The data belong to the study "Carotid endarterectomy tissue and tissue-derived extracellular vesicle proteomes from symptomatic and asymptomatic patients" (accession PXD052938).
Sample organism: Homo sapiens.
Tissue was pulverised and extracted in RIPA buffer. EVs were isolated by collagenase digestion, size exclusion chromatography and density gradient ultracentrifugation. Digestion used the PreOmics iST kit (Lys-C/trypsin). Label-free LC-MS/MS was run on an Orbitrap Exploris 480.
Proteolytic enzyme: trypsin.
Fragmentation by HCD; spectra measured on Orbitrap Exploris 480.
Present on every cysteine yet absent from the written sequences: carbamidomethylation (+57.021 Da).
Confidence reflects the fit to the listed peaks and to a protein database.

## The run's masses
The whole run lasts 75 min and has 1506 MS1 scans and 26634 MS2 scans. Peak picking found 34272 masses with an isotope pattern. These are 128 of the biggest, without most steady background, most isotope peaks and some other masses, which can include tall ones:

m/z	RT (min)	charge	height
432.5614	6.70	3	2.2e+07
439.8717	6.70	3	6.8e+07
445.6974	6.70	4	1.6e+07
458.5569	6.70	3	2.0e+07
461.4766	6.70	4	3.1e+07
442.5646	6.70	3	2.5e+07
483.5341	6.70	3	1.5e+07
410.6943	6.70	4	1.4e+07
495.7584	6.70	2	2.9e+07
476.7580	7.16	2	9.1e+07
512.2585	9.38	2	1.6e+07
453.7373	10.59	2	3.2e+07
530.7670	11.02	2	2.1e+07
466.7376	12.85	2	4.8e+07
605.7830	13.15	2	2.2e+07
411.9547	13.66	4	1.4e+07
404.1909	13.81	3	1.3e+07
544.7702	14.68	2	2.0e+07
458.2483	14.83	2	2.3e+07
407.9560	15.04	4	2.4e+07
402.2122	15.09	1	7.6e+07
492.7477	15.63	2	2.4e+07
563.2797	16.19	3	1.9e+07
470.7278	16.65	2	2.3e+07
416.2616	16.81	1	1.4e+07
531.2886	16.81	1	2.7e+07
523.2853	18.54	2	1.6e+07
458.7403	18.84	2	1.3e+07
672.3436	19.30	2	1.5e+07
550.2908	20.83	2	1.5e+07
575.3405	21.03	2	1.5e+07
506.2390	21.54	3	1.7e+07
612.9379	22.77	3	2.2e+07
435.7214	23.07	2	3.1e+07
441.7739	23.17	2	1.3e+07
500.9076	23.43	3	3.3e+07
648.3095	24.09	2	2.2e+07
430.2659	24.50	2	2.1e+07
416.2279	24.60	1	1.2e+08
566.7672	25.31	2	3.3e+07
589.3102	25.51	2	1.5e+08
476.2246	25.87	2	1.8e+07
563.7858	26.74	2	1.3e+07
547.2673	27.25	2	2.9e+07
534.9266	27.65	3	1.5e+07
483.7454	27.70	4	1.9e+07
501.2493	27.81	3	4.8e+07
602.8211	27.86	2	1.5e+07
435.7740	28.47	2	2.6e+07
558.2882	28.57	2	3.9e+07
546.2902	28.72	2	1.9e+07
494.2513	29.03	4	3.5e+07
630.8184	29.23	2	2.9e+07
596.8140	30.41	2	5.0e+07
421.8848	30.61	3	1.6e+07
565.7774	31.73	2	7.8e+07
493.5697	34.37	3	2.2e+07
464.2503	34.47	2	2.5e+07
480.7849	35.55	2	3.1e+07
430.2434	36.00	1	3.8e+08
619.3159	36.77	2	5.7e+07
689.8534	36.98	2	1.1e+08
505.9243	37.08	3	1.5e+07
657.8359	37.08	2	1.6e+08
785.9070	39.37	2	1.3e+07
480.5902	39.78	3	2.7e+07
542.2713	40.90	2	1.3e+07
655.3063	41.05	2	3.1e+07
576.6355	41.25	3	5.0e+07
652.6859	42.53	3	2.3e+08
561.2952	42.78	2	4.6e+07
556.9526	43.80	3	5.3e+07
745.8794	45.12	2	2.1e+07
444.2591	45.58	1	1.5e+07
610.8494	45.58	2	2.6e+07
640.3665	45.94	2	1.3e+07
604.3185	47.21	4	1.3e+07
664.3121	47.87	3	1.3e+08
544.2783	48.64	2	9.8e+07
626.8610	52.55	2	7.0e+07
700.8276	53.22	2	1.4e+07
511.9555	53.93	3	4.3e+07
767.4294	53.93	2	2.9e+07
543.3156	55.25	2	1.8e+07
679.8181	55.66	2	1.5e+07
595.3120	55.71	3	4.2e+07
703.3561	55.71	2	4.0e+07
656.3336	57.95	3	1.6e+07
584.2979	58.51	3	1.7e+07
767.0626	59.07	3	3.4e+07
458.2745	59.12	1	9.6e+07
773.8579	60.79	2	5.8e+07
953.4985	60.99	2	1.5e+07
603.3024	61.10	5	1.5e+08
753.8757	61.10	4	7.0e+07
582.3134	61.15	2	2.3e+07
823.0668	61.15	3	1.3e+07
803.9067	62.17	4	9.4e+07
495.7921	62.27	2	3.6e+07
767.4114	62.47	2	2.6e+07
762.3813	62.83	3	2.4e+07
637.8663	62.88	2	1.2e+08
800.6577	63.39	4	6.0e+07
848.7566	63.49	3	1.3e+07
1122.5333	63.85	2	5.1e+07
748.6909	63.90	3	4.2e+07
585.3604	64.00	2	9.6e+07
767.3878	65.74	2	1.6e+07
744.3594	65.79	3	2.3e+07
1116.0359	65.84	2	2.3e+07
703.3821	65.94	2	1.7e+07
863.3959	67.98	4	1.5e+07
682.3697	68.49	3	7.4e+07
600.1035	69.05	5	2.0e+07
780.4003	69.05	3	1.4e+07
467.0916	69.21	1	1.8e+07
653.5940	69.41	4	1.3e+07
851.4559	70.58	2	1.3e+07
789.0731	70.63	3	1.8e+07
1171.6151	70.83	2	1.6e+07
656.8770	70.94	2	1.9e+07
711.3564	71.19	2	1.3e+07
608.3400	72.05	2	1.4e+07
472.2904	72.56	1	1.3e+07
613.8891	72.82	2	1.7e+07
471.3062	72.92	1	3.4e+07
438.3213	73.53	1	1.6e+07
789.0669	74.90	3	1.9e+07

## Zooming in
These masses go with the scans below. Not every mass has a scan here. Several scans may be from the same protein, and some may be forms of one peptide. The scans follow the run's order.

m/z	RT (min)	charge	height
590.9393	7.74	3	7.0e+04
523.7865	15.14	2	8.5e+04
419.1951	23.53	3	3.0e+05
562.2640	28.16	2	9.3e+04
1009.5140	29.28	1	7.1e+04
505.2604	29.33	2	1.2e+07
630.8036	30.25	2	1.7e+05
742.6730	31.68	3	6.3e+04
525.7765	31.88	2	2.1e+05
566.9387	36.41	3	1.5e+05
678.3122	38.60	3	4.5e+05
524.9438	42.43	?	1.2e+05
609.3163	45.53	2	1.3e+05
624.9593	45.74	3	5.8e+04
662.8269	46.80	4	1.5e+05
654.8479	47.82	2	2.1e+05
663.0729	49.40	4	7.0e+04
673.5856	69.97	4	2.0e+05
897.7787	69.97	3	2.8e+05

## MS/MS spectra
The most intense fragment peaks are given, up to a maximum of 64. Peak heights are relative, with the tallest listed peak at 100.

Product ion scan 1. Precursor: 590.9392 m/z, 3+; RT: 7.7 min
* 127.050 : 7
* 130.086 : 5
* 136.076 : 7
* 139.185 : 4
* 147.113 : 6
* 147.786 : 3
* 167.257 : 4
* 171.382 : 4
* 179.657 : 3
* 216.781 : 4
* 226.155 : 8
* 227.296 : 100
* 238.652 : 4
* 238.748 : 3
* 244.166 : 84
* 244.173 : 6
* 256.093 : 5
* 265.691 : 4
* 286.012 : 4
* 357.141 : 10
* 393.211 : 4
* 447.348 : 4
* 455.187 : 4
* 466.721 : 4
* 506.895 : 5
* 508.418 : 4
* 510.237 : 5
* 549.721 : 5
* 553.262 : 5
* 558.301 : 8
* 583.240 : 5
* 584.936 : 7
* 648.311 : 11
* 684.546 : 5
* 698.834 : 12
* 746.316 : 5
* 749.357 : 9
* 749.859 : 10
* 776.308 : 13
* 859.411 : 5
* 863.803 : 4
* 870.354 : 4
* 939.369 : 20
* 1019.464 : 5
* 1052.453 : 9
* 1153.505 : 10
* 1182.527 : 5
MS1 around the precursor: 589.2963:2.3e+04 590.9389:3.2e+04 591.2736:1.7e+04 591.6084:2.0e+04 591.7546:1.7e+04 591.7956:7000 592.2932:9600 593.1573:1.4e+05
Peptide call: GDTTTLYSQGGHGHDPK - 99%
Identified fragments: [(130.086, "y1-17"), (136.076, "Imm-Y"), (147.113, "y1"), (226.155, "y2-18"), (244.166, "y2"), (256.093, "b3-18"), (357.141, "b4-18"), (466.721, "y9^2+"), (510.237, "y10^2+"), (584.936, "p-18^3+"), (648.311, "y12^2+"), (698.834, "y13^2+"), (749.357, "y14^2+"), (749.859, "y14^2+ isotope"), (1019.464, "y10"), (1182.527, "y11")]

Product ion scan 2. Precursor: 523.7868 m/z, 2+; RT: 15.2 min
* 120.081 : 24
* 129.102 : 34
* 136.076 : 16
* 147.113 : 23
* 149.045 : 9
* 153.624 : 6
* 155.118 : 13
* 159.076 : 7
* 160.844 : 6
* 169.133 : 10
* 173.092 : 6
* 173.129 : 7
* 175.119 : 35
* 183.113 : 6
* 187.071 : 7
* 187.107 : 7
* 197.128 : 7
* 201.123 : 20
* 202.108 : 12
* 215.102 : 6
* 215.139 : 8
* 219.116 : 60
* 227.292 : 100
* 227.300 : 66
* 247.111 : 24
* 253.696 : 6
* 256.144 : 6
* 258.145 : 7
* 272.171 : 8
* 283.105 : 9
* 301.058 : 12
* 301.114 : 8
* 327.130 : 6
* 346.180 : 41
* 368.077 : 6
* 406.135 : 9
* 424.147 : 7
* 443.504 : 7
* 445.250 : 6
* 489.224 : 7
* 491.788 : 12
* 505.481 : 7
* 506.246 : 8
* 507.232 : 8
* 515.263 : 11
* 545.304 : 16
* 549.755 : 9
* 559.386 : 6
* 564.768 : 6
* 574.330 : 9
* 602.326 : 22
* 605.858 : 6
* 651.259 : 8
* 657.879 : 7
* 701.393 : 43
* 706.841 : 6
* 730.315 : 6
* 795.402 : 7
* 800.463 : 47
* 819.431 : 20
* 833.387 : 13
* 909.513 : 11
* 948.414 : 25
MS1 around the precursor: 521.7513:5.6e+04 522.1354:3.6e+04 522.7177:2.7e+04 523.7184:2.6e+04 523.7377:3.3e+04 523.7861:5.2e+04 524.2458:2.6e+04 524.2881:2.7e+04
Peptide call: M[Oxidation]VVVGNGAVGK - 99%
Identified fragments: [(129.102, "y1-18"), (147.113, "y1"), (183.113, "b2-64"), (187.107, "y2-17"), (219.116, "a2"), (247.111, "b2"), (346.180, "b3"), (445.250, "b4"), (491.788, "p-64^2+"), (545.304, "y6"), (602.326, "y7"), (701.393, "y8"), (800.463, "y9")]

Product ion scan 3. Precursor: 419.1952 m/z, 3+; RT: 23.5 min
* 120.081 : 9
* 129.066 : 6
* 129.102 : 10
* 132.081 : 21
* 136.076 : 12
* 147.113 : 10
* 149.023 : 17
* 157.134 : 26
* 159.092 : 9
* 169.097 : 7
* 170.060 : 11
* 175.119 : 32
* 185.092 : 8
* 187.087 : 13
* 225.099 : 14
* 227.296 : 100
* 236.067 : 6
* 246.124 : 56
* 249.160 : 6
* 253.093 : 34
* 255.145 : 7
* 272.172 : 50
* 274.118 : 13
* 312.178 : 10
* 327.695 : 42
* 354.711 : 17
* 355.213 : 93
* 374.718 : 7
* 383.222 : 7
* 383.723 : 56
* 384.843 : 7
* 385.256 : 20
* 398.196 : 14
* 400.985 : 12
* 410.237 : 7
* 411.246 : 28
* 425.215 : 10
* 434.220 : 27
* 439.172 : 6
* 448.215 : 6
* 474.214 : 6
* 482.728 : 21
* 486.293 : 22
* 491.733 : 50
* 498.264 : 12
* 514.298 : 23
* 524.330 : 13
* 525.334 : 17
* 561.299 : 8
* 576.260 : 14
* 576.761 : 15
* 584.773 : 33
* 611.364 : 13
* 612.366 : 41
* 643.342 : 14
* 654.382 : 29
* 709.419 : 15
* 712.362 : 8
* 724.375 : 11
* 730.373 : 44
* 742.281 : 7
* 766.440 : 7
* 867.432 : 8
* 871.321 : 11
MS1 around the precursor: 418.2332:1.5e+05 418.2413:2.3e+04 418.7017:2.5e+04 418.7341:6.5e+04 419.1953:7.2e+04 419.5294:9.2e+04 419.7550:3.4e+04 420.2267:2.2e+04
Peptide call: SWDHSEELPR - 99%
Identified fragments: [(159.092, "Imm-W"), (175.119, "y1"), (246.124, "a2"), (255.145, "y2-17"), (272.172, "y2"), (274.118, "b2"), (385.256, "y3"), (425.215, "y7-18^2+"), (434.220, "y7^2+"), (439.172, "internal WDH"), (482.728, "y8-18^2+"), (491.733, "y8^2+"), (514.298, "y4"), (576.260, "y9-17^2+"), (576.761, "y9-17^2+ isotope"), (584.773, "y9^2+"), (643.342, "y5"), (712.362, "y6-18"), (730.373, "y6"), (742.281, "b6"), (867.432, "y7"), (871.321, "b7")]

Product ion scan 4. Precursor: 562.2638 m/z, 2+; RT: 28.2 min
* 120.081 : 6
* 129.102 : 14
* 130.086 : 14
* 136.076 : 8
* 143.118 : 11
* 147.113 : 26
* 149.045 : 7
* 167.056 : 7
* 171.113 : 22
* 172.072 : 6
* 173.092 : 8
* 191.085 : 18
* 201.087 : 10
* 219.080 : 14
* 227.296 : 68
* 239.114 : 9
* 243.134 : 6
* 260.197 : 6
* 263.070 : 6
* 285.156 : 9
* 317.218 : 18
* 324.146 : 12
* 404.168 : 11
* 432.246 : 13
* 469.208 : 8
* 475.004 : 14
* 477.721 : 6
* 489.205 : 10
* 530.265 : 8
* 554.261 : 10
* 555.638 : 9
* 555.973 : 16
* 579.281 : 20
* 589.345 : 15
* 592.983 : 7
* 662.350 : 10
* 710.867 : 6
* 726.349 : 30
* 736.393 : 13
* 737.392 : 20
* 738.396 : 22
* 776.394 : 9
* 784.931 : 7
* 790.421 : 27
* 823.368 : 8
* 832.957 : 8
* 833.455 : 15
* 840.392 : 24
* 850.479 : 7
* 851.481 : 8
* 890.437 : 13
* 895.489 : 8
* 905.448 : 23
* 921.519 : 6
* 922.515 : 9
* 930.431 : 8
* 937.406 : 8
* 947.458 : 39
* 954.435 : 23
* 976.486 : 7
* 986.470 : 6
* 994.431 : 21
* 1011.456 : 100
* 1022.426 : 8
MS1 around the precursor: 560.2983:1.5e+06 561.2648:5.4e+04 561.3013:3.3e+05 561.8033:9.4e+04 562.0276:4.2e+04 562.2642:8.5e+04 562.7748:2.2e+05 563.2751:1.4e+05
Peptide call: M[Oxidation]ADGGSPFLGR - 90%
Identified fragments: [(120.081, "Imm-F"), (191.085, "a2"), (219.080, "b2"), (530.265, "p-64^2+"), (589.345, "y5"), (790.421, "y8"), (905.448, "y9"), (976.486, "y10")]
Likely co-fragmented peptide: IGNNFM[Oxidation]DGLK/2 at m/z 562.77, with y1 147.113, b2 171.113, y2 260.197, b3 285.156, y3 317.218, y4 432.246, y5 579.281, y6 726.349, y7 840.392, y8 954.435, y9 1011.456

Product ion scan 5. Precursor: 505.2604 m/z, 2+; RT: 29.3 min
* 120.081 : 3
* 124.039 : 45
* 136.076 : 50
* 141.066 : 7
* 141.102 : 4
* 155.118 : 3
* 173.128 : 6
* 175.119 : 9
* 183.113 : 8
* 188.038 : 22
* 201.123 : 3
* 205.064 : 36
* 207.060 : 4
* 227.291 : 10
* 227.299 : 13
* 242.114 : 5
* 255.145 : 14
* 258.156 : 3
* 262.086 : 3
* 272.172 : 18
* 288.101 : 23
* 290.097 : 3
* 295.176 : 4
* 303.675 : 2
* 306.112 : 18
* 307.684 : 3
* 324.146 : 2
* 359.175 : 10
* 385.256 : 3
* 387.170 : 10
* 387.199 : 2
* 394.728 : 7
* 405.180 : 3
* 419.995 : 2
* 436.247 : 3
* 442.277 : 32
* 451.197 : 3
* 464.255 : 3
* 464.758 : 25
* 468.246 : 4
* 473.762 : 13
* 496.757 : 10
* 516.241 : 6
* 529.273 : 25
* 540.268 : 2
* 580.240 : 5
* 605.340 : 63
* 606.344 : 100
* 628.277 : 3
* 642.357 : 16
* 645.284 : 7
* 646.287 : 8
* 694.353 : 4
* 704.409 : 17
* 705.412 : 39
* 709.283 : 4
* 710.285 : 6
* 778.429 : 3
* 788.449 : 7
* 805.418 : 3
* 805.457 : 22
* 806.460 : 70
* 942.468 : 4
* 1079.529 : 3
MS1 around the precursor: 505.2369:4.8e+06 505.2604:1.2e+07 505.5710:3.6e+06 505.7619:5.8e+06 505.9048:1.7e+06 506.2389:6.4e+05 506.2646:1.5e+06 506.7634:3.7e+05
Peptide call: GM[Oxidation]TVYGLPR - 99%
Identified fragments: [(136.076, "Imm-Y"), (141.066, "b2-64"), (175.119, "y1"), (205.064, "b2"), (242.114, "b3-64"), (255.145, "y2-17"), (272.172, "y2"), (288.101, "b3-18"), (306.112, "b3"), (385.256, "y3"), (387.170, "b4-18"), (405.180, "b4"), (442.277, "y4"), (605.340, "y5"), (704.409, "y6"), (805.457, "y7")]
Likely co-fragmented peptide: SRLGDLYEEEM[Oxidation]R/3 at m/z 505.24, with y3 451.197, b5 529.273, y4 580.240, b6 642.357, y5 709.283, b7 805.418

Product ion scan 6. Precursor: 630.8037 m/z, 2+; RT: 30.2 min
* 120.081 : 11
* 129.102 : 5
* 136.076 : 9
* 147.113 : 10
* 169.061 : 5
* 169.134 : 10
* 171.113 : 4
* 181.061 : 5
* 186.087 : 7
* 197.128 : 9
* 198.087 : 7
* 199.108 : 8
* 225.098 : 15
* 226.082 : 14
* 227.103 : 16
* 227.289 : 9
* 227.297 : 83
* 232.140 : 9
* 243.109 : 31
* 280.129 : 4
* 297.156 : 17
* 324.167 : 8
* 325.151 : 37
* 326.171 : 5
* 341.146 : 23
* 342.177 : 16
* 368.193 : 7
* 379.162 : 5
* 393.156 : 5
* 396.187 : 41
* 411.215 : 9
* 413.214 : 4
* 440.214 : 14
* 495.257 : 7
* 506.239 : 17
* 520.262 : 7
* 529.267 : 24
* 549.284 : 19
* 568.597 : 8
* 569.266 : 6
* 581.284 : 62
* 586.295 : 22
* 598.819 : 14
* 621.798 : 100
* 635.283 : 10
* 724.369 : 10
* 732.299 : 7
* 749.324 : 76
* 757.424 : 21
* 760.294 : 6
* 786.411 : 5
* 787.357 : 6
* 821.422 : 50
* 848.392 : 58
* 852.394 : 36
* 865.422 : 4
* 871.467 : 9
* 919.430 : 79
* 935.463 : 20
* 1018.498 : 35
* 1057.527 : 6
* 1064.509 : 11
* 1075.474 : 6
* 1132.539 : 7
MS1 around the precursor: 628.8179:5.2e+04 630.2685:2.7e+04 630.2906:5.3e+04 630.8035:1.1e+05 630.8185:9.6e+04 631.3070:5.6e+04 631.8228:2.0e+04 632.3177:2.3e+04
Peptide call: unassigned

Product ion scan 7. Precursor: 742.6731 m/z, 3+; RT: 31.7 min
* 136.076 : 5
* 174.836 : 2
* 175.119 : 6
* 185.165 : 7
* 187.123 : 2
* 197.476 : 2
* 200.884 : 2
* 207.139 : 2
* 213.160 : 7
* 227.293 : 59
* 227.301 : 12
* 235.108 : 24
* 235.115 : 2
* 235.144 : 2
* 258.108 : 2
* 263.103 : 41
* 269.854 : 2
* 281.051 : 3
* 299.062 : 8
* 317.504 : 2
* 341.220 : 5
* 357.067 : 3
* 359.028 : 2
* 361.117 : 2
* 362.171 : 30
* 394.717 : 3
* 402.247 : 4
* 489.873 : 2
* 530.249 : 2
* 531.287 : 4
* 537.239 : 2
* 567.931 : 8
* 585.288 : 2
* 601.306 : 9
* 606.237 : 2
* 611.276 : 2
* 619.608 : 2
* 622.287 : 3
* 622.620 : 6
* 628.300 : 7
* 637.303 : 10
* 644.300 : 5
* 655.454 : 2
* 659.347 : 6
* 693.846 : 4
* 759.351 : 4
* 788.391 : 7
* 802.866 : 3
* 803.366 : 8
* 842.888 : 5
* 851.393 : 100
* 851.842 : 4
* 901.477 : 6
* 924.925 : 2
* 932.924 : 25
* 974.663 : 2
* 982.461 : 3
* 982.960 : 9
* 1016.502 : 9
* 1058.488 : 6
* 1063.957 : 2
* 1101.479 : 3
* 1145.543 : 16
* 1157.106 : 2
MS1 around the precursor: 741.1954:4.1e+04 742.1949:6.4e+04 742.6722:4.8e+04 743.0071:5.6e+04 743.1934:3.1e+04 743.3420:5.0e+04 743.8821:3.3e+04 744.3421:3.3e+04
Peptide call: DFVYPSSTRDPSASN[Deamidated]GGGSPAR - 85%
Identified fragments: [(136.076, "Imm-Y"), (175.119, "y1"), (235.108, "a2"), (263.103, "b2"), (362.171, "b3"), (601.306, "y7"), (622.287, "b5"), (644.300, "internal PSSTRD"), (759.351, "y16^2+"), (802.866, "y17^2+"), (803.366, "y9"), (842.888, "y18-17^2+"), (851.393, "y18^2+"), (932.924, "y19^2+"), (982.461, "y20^2+"), (1058.488, "y12")]

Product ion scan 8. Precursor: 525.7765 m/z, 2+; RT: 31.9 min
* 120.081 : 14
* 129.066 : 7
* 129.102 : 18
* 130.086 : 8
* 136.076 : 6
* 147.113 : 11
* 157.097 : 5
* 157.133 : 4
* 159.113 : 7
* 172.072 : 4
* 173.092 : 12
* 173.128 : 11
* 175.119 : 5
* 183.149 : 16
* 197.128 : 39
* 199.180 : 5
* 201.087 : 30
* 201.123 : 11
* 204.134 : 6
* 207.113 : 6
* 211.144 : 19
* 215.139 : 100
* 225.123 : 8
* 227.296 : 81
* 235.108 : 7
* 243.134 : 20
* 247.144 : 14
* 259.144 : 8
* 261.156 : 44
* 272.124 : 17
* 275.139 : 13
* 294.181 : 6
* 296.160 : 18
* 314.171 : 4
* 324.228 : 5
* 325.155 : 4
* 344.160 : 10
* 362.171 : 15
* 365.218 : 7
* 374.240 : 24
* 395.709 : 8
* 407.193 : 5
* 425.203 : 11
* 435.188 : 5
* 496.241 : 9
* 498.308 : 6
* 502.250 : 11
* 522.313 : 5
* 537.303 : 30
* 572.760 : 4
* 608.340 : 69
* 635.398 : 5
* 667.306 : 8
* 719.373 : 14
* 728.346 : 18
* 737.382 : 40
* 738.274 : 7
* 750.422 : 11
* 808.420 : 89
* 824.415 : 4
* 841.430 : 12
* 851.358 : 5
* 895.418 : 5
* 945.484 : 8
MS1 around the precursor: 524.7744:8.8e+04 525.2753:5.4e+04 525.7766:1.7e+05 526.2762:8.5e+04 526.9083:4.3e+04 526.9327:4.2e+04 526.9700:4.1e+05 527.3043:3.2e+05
Peptide call: EIAEAYLGGK - 99%
Identified fragments: [(129.102, "y1-18"), (130.086, "y1-17"), (136.076, "Imm-Y"), (147.113, "y1"), (173.092, "internal AE-28"), (201.087, "internal AE"), (204.134, "y2"), (207.113, "internal AY-28"), (215.139, "a2"), (225.123, "b2-18"), (235.108, "internal AY"), (243.134, "b2"), (261.156, "y3"), (272.124, "internal AEA"), (296.160, "b3-18"), (314.171, "b3"), (374.240, "y4"), (395.709, "y8-18^2+"), (425.203, "b4-18"), (435.188, "internal AEAY"), (496.241, "b5-18"), (537.303, "y5"), (608.340, "y6"), (719.373, "y7-18"), (737.382, "y7"), (808.420, "y8")]

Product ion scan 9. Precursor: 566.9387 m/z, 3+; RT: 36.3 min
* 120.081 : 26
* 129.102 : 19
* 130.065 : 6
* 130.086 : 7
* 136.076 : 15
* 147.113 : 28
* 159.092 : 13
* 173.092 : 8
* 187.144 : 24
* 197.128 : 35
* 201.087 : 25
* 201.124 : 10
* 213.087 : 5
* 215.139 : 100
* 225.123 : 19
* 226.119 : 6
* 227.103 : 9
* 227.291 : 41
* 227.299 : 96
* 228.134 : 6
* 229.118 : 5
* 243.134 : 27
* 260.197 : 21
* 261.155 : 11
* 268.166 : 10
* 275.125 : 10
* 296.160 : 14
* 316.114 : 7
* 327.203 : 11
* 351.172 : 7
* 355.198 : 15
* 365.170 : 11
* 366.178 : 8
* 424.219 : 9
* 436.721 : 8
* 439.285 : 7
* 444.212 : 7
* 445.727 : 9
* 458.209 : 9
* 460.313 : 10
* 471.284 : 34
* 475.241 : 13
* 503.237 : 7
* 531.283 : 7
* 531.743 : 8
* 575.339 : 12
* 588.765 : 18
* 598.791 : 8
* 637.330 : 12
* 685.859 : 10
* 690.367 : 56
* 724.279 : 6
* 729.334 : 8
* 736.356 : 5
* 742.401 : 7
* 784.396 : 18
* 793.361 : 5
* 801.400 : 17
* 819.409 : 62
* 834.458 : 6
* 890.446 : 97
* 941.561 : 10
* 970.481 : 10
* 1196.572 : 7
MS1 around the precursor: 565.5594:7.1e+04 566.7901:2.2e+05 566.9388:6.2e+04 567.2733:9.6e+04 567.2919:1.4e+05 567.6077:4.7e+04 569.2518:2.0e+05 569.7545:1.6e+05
Peptide call: LDHHPEWFNVYNK - 99%
Identified fragments: [(120.081, "Imm-F"), (129.102, "y1-18"), (130.086, "y1-17"), (136.076, "Imm-Y"), (147.113, "y1"), (159.092, "Imm-W"), (201.124, "a2"), (229.118, "b2"), (261.155, "y2"), (365.170, "b6^2+"), (366.178, "b3"), (424.219, "y3"), (458.209, "b7^2+"), (475.241, "a4"), (503.237, "b4"), (531.743, "b8^2+"), (588.765, "b9^2+"), (598.791, "y9^2+"), (637.330, "y5"), (729.334, "b6"), (784.396, "y6"), (793.361, "y12^2+"), (970.481, "y7"), (1196.572, "y9")]
Likely co-fragmented peptide: ELAEDDSILK/2 at m/z 566.79, with b2 243.134, y2 260.197, y4 460.313, y5 575.339, y6 690.367, y7 819.409, y8 890.446

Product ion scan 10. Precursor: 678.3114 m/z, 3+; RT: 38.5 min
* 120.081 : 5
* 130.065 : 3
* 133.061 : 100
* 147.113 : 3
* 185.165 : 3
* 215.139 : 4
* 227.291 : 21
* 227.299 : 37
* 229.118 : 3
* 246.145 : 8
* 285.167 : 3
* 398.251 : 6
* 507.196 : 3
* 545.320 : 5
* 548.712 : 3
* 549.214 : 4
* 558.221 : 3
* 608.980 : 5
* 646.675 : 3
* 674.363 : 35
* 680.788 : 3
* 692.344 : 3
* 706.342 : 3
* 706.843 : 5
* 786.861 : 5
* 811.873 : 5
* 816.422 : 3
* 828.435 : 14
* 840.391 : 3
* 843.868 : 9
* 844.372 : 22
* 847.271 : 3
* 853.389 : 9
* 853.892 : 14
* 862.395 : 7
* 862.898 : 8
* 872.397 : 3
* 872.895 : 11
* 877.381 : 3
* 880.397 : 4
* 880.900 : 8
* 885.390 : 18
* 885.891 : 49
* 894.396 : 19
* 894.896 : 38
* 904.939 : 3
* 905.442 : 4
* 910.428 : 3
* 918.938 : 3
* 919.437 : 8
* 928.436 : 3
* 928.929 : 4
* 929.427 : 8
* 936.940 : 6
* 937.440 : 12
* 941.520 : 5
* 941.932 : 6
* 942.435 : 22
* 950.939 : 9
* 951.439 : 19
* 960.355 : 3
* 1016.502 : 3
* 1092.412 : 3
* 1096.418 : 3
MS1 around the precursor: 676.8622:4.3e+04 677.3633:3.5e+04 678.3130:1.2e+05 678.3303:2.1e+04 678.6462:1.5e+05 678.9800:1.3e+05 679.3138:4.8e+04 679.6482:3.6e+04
Peptide call: RQIFEPGLGM[Oxidation]EHCDTLN - 98%
Identified fragments: [(120.081, "Imm-F"), (133.061, "y1"), (215.139, "internal TL"), (229.118, "y2-17"), (246.145, "y2"), (285.167, "b2"), (398.251, "b3"), (545.320, "b4"), (674.363, "b5"), (706.342, "b12^2+"), (706.843, "b12^2+ isotope"), (828.435, "b7"), (843.868, "b14^2+"), (885.390, "b15-18^2+"), (894.396, "b15^2+"), (894.896, "b15^2+ isotope"), (941.520, "b8"), (941.932, "b16-18^2+"), (950.939, "b16^2+"), (951.439, "b16^2+ isotope"), (1092.412, "y9")]

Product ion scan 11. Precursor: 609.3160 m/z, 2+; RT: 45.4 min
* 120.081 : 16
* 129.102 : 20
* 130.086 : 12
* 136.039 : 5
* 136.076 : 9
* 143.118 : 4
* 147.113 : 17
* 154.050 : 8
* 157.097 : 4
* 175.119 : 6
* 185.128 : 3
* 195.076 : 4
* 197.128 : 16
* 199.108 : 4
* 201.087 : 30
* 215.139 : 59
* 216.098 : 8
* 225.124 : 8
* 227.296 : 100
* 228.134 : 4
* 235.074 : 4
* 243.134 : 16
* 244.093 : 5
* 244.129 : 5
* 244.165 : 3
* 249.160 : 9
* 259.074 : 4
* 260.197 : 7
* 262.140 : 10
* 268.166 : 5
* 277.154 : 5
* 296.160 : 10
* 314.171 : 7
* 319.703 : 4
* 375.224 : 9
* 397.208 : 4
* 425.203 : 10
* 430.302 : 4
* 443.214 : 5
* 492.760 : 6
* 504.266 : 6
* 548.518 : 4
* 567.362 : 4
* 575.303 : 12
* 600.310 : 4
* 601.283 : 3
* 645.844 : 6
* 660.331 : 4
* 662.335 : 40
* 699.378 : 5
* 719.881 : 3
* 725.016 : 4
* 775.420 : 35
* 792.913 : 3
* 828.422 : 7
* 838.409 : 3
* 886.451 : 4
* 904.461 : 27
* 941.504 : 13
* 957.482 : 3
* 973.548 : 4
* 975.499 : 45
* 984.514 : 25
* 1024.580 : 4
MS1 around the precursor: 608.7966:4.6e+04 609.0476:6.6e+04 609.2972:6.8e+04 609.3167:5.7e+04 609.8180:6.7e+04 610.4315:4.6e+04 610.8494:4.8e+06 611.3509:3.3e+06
Peptide call: ELAELSAELDK - 99%
Identified fragments: [(129.102, "y1-18"), (130.086, "y1-17"), (147.113, "y1"), (185.128, "internal LA"), (201.087, "internal AE"), (215.139, "a2"), (225.124, "b2-18"), (243.134, "b2"), (244.129, "y2-18"), (262.140, "y2"), (296.160, "b3-18"), (314.171, "b3"), (375.224, "y3"), (425.203, "b4-18"), (443.214, "b4"), (504.266, "y4"), (575.303, "y5"), (600.310, "p-18^2+"), (662.335, "y6"), (775.420, "y7"), (886.451, "y8-18"), (904.461, "y8"), (957.482, "y9-18"), (975.499, "y9")]

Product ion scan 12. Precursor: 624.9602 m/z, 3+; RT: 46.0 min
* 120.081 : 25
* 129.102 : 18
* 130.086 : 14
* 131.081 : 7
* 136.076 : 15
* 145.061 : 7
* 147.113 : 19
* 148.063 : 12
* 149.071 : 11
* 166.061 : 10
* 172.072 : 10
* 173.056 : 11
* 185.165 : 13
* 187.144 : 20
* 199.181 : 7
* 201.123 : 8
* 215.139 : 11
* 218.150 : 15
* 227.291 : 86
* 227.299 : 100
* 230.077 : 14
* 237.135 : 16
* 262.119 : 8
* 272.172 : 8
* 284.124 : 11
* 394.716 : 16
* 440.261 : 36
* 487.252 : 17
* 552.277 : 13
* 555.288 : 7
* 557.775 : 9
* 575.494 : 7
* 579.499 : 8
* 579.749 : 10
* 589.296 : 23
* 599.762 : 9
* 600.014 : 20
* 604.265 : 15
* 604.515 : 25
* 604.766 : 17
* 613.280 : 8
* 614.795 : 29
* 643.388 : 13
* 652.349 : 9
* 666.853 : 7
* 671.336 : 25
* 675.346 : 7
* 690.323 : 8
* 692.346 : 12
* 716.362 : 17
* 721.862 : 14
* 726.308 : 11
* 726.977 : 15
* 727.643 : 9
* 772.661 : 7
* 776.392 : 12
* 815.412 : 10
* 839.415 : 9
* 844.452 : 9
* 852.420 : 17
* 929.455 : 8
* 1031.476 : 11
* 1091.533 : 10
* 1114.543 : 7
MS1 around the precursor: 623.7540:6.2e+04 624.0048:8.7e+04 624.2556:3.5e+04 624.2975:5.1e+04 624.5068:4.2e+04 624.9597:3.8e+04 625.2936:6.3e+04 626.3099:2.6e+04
Peptide call: N[Deamidated]GGSNTLNFQFHDPAPR - 95%
Identified fragments: [(120.081, "Imm-F"), (145.061, "a2"), (173.056, "b2"), (230.077, "b3"), (272.172, "y2"), (284.124, "internal DPA"), (440.261, "y4"), (555.288, "y5"), (557.775, "y9^2+"), (614.795, "y10^2+"), (671.336, "y11^2+"), (692.346, "y6"), (721.862, "y12^2+"), (839.415, "y7"), (1114.543, "y9")]

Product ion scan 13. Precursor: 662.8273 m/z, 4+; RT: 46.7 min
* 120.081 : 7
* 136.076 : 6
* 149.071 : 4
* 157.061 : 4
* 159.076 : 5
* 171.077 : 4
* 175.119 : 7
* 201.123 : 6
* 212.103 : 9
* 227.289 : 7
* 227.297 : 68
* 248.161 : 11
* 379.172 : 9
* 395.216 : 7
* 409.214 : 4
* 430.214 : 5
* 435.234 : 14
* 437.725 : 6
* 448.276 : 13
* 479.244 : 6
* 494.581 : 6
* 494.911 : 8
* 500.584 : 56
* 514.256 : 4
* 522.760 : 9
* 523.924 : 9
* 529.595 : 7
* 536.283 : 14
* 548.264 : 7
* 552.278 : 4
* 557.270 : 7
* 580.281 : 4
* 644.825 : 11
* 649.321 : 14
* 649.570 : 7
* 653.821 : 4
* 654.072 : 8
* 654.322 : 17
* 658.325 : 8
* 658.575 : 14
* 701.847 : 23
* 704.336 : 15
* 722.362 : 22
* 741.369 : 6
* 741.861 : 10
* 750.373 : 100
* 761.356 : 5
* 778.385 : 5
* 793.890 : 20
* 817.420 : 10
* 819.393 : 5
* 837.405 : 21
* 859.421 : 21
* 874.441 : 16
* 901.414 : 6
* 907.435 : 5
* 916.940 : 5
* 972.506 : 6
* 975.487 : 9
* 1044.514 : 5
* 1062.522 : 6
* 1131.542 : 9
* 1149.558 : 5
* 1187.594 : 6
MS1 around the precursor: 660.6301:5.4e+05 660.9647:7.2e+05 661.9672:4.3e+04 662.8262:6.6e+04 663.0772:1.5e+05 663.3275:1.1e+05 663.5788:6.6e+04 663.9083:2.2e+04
Peptide call: GPSHPLDLGTSSPNTSQIHWTPYR - 99%
Identified fragments: [(136.076, "Imm-Y"), (159.076, "internal GT"), (175.119, "y1"), (212.103, "internal PN"), (379.172, "b4"), (409.214, "b8^2+"), (430.214, "y6^2+"), (435.234, "y3"), (437.725, "b9^2+"), (479.244, "b10-18^2+"), (500.584, "y12^3+"), (522.760, "b11-18^2+"), (529.595, "y13^3+"), (536.283, "y4"), (644.825, "y10^2+"), (658.325, "p-18^4+"), (658.575, "p-17^4+"), (701.847, "y11^2+"), (704.336, "b7"), (722.362, "y5"), (741.369, "y12-18^2+"), (741.861, "y12-17^2+"), (750.373, "y12^2+"), (793.890, "y13^2+"), (817.420, "b8"), (837.405, "y14^2+"), (859.421, "y6"), (874.441, "b9"), (907.435, "y16-18^2+"), (972.506, "y7"), (975.487, "b10"), (1044.514, "b11-18"), (1062.522, "b11"), (1131.542, "b12-18"), (1149.558, "b12"), (1187.594, "y9")]

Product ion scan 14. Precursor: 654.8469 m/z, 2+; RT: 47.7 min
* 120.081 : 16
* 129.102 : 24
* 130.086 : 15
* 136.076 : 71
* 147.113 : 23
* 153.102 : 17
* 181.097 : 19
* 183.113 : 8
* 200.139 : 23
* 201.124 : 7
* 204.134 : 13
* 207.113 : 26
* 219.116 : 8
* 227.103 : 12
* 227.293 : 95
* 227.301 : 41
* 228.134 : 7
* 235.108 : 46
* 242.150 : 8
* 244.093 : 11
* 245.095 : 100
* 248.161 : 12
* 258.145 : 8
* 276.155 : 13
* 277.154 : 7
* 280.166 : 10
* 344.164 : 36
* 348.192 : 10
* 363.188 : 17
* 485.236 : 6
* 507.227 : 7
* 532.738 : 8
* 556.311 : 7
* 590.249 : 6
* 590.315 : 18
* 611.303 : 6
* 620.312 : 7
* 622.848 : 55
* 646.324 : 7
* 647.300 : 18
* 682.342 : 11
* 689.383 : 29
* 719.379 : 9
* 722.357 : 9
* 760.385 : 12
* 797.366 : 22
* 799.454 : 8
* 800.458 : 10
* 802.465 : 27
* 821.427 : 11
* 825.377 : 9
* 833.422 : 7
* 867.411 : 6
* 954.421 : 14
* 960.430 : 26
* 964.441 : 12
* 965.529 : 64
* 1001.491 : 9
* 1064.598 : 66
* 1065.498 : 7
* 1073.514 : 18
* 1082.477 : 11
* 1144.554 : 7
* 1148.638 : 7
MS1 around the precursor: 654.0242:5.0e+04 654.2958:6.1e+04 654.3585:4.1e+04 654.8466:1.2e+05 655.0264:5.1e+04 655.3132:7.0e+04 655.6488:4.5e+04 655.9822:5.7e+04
Peptide call: PM[Oxidation]VYLVNLSEK - 70%; or P[Oxidation]MVYLVNLSEK - 25%
Same sequence; the site is what is uncertain.
Identified fragments, assuming the first: [(129.102, "y1-18"), (130.086, "y1-17"), (136.076, "Imm-Y"), (147.113, "y1"), (181.097, "b2-64"), (183.113, "internal LS-18"), (200.139, "internal NL-28"), (201.124, "internal LS"), (228.134, "internal NL"), (245.095, "b2"), (258.145, "y2-18"), (276.155, "y2"), (277.154, "internal YL"), (280.166, "b3-64"), (344.164, "b3"), (363.188, "y3"), (507.227, "b4"), (556.311, "b5-64"), (590.315, "y5"), (620.312, "b5"), (622.848, "p-64^2+"), (689.383, "y6"), (719.379, "b6"), (802.465, "y7"), (833.422, "b7"), (965.529, "y8"), (1064.598, "y9")]

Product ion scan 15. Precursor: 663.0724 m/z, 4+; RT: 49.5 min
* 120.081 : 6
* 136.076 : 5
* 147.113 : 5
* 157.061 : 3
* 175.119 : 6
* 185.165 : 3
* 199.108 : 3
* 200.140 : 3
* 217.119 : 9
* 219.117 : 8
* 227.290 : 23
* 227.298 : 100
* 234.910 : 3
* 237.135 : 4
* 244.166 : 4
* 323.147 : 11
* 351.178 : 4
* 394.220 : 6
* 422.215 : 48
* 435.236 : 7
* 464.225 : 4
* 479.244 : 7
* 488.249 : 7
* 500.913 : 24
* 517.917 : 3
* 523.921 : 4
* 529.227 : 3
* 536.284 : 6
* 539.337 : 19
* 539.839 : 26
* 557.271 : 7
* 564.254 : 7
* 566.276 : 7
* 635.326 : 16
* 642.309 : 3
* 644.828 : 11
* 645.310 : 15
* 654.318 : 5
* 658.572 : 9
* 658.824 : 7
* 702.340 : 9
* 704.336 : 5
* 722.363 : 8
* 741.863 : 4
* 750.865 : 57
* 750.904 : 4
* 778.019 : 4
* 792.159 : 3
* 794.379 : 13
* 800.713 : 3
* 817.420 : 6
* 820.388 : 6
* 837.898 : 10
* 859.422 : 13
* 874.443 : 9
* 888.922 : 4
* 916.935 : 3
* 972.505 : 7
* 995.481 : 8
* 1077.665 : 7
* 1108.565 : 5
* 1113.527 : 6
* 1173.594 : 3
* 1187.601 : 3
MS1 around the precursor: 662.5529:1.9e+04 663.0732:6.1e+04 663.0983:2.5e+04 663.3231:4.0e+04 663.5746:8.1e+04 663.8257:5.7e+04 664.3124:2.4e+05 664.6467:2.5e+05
Compared with scan 13, the neutral mass is about 0.98 Da heavier. Shared peaks include scan 13's y1, y3, y4, y5, y6, y7, y9 and y10^2+. Moved by the same mass, divided by the ion's charge: that scan's y11^2+ to 702.340, y12^2+ to 750.865, y12^3+ to 500.913, y13^2+ to 794.379, y14^2+ to 837.898.
Peptide call: GPSHPLDLGTSSPN[Deamidated]TSQIHWTPYR - 95%
Identified fragments: [(136.076, "Imm-Y"), (175.119, "y1"), (435.236, "y3"), (479.244, "b10-18^2+"), (488.249, "b10^2+"), (500.913, "y12^3+"), (529.227, "internal PN[Deamidated]TSQ"), (536.284, "y4"), (566.276, "b12-18^2+"), (642.309, "internal PN[Deamidated]TSQI"), (644.828, "y10^2+"), (658.572, "p-18^4+"), (658.824, "p-17^4+"), (702.340, "y11^2+"), (704.336, "b7"), (722.363, "y5"), (741.863, "y12-18^2+"), (750.865, "y12^2+"), (794.379, "y13^2+"), (817.420, "b8"), (837.898, "y14^2+"), (859.422, "y6"), (874.443, "b9"), (916.935, "y16^2+"), (972.505, "y7"), (1187.601, "y9")]

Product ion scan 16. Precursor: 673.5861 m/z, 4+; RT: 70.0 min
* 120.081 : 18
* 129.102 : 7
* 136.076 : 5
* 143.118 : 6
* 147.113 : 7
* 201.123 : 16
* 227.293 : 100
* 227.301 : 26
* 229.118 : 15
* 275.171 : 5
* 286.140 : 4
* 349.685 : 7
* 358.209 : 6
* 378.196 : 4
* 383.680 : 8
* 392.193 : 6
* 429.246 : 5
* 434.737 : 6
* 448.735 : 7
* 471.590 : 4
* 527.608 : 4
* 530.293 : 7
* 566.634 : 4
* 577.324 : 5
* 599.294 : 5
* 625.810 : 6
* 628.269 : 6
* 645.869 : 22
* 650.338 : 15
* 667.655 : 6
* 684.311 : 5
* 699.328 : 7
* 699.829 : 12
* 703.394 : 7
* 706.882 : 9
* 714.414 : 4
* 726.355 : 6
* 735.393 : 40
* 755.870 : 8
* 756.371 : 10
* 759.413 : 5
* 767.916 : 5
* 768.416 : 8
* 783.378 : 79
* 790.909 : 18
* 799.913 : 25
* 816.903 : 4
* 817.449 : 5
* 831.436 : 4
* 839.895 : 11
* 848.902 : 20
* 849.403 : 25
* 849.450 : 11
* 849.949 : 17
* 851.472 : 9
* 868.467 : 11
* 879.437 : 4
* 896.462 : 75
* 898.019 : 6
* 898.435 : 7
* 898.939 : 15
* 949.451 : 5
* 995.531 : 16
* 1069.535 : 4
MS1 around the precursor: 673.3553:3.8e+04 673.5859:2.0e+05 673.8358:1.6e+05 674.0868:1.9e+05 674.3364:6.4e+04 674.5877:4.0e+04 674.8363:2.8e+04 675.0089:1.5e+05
Peptide call: VIHDNFGIVEGLM[Oxidation]TTVHAITAT[Phospho]QK - 90%; or VIHDNFGIVEGLM[Oxidation]TTVHAIT[Phospho]ATQK - 5%
Same sequence; the site is what is uncertain.
Identified fragments, assuming the first: [(120.081, "Imm-F"), (129.102, "y1-18"), (147.113, "y1"), (201.123, "internal TV"), (229.118, "internal VE"), (275.171, "y2"), (286.140, "internal VEG"), (358.209, "y3-98"), (383.680, "b7-17^2+"), (392.193, "b7^2+"), (429.246, "y4-98"), (448.735, "b8^2+"), (530.293, "y5-98"), (599.294, "y16^3+"), (625.810, "y11^2+"), (628.269, "y5"), (650.338, "y12-98^2+"), (699.328, "y12^2+"), (699.829, "y12^2+ isotope"), (706.882, "y13-98^2+"), (714.414, "y7-98"), (726.355, "b6"), (735.393, "y14-98^2+"), (755.870, "y13^2+"), (756.371, "y13^2+ isotope"), (783.378, "b7"), (799.913, "y15-98^2+"), (816.903, "y15-64^2+"), (839.895, "y15-18^2+"), (848.902, "y15^2+"), (849.403, "y15^2+ isotope"), (849.450, "y16-98^2+"), (849.949, "y16-98^2+ isotope"), (851.472, "y8-98"), (868.467, "a8"), (879.437, "b8-17"), (896.462, "b8"), (898.435, "y16^2+"), (949.451, "y8"), (995.531, "b9")]

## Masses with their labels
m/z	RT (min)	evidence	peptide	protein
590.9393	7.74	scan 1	GDTTTLYSQGGHGHDPK	LTBP2
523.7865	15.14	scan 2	M[Oxidation]VVVGNGAVGK	RAB23
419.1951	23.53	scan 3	SWDHSEELPR	SORBS3
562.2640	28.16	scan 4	M[Oxidation]ADGGSPFLGR	SORBS3
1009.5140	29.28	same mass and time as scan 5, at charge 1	GM[Oxidation]TVYGLPR	CNN1
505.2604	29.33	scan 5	GM[Oxidation]TVYGLPR	CNN1
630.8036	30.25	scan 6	unknown	-
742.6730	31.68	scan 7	DFVYPSSTRDPSASN[Deamidated]GGGSPAR	SORBS3
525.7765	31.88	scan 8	EIAEAYLGGK	HSPA2
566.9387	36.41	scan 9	LDHHPEWFNVYNK	PCBD1
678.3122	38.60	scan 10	RQIFEPGLGM[Oxidation]EHCDTLN	CNN1
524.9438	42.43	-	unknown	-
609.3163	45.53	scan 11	ELAELSAELDK	SORBS3
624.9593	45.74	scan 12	N[Deamidated]GGSNTLNFQFHDPAPR	SORBS3
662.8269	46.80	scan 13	GPSHPLDLGTSSPNTSQIHWTPYR	SORBS3
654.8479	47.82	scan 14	PM[Oxidation]VYLVNLSEK (site uncertain)	OLA1
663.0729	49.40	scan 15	GPSHPLDLGTSSPN[Deamidated]TSQIHWTPYR	SORBS3
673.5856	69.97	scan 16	VIHDNFGIVEGLM[Oxidation]TTVHAITAT[Phospho]QK (site uncertain)	GAPDH
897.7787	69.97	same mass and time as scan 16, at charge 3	VIHDNFGIVEGLM[Oxidation]TTVHAITAT[Phospho]QK (site uncertain)	GAPDH

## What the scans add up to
- Scans 3, 4, 7, 11, 12, 13 and 15: 6 peptides of Vinexin (SORBS3, O60504). These scans cover residues 40-56, 197-206, 278-288, 343-353, 355-376 and 595-618 of its 671 residues.
- Scans 5 and 10: 2 peptides of Calponin-1 (CNN1, P51911). These scans cover residues 226-242 and 257-265 of its 297 residues.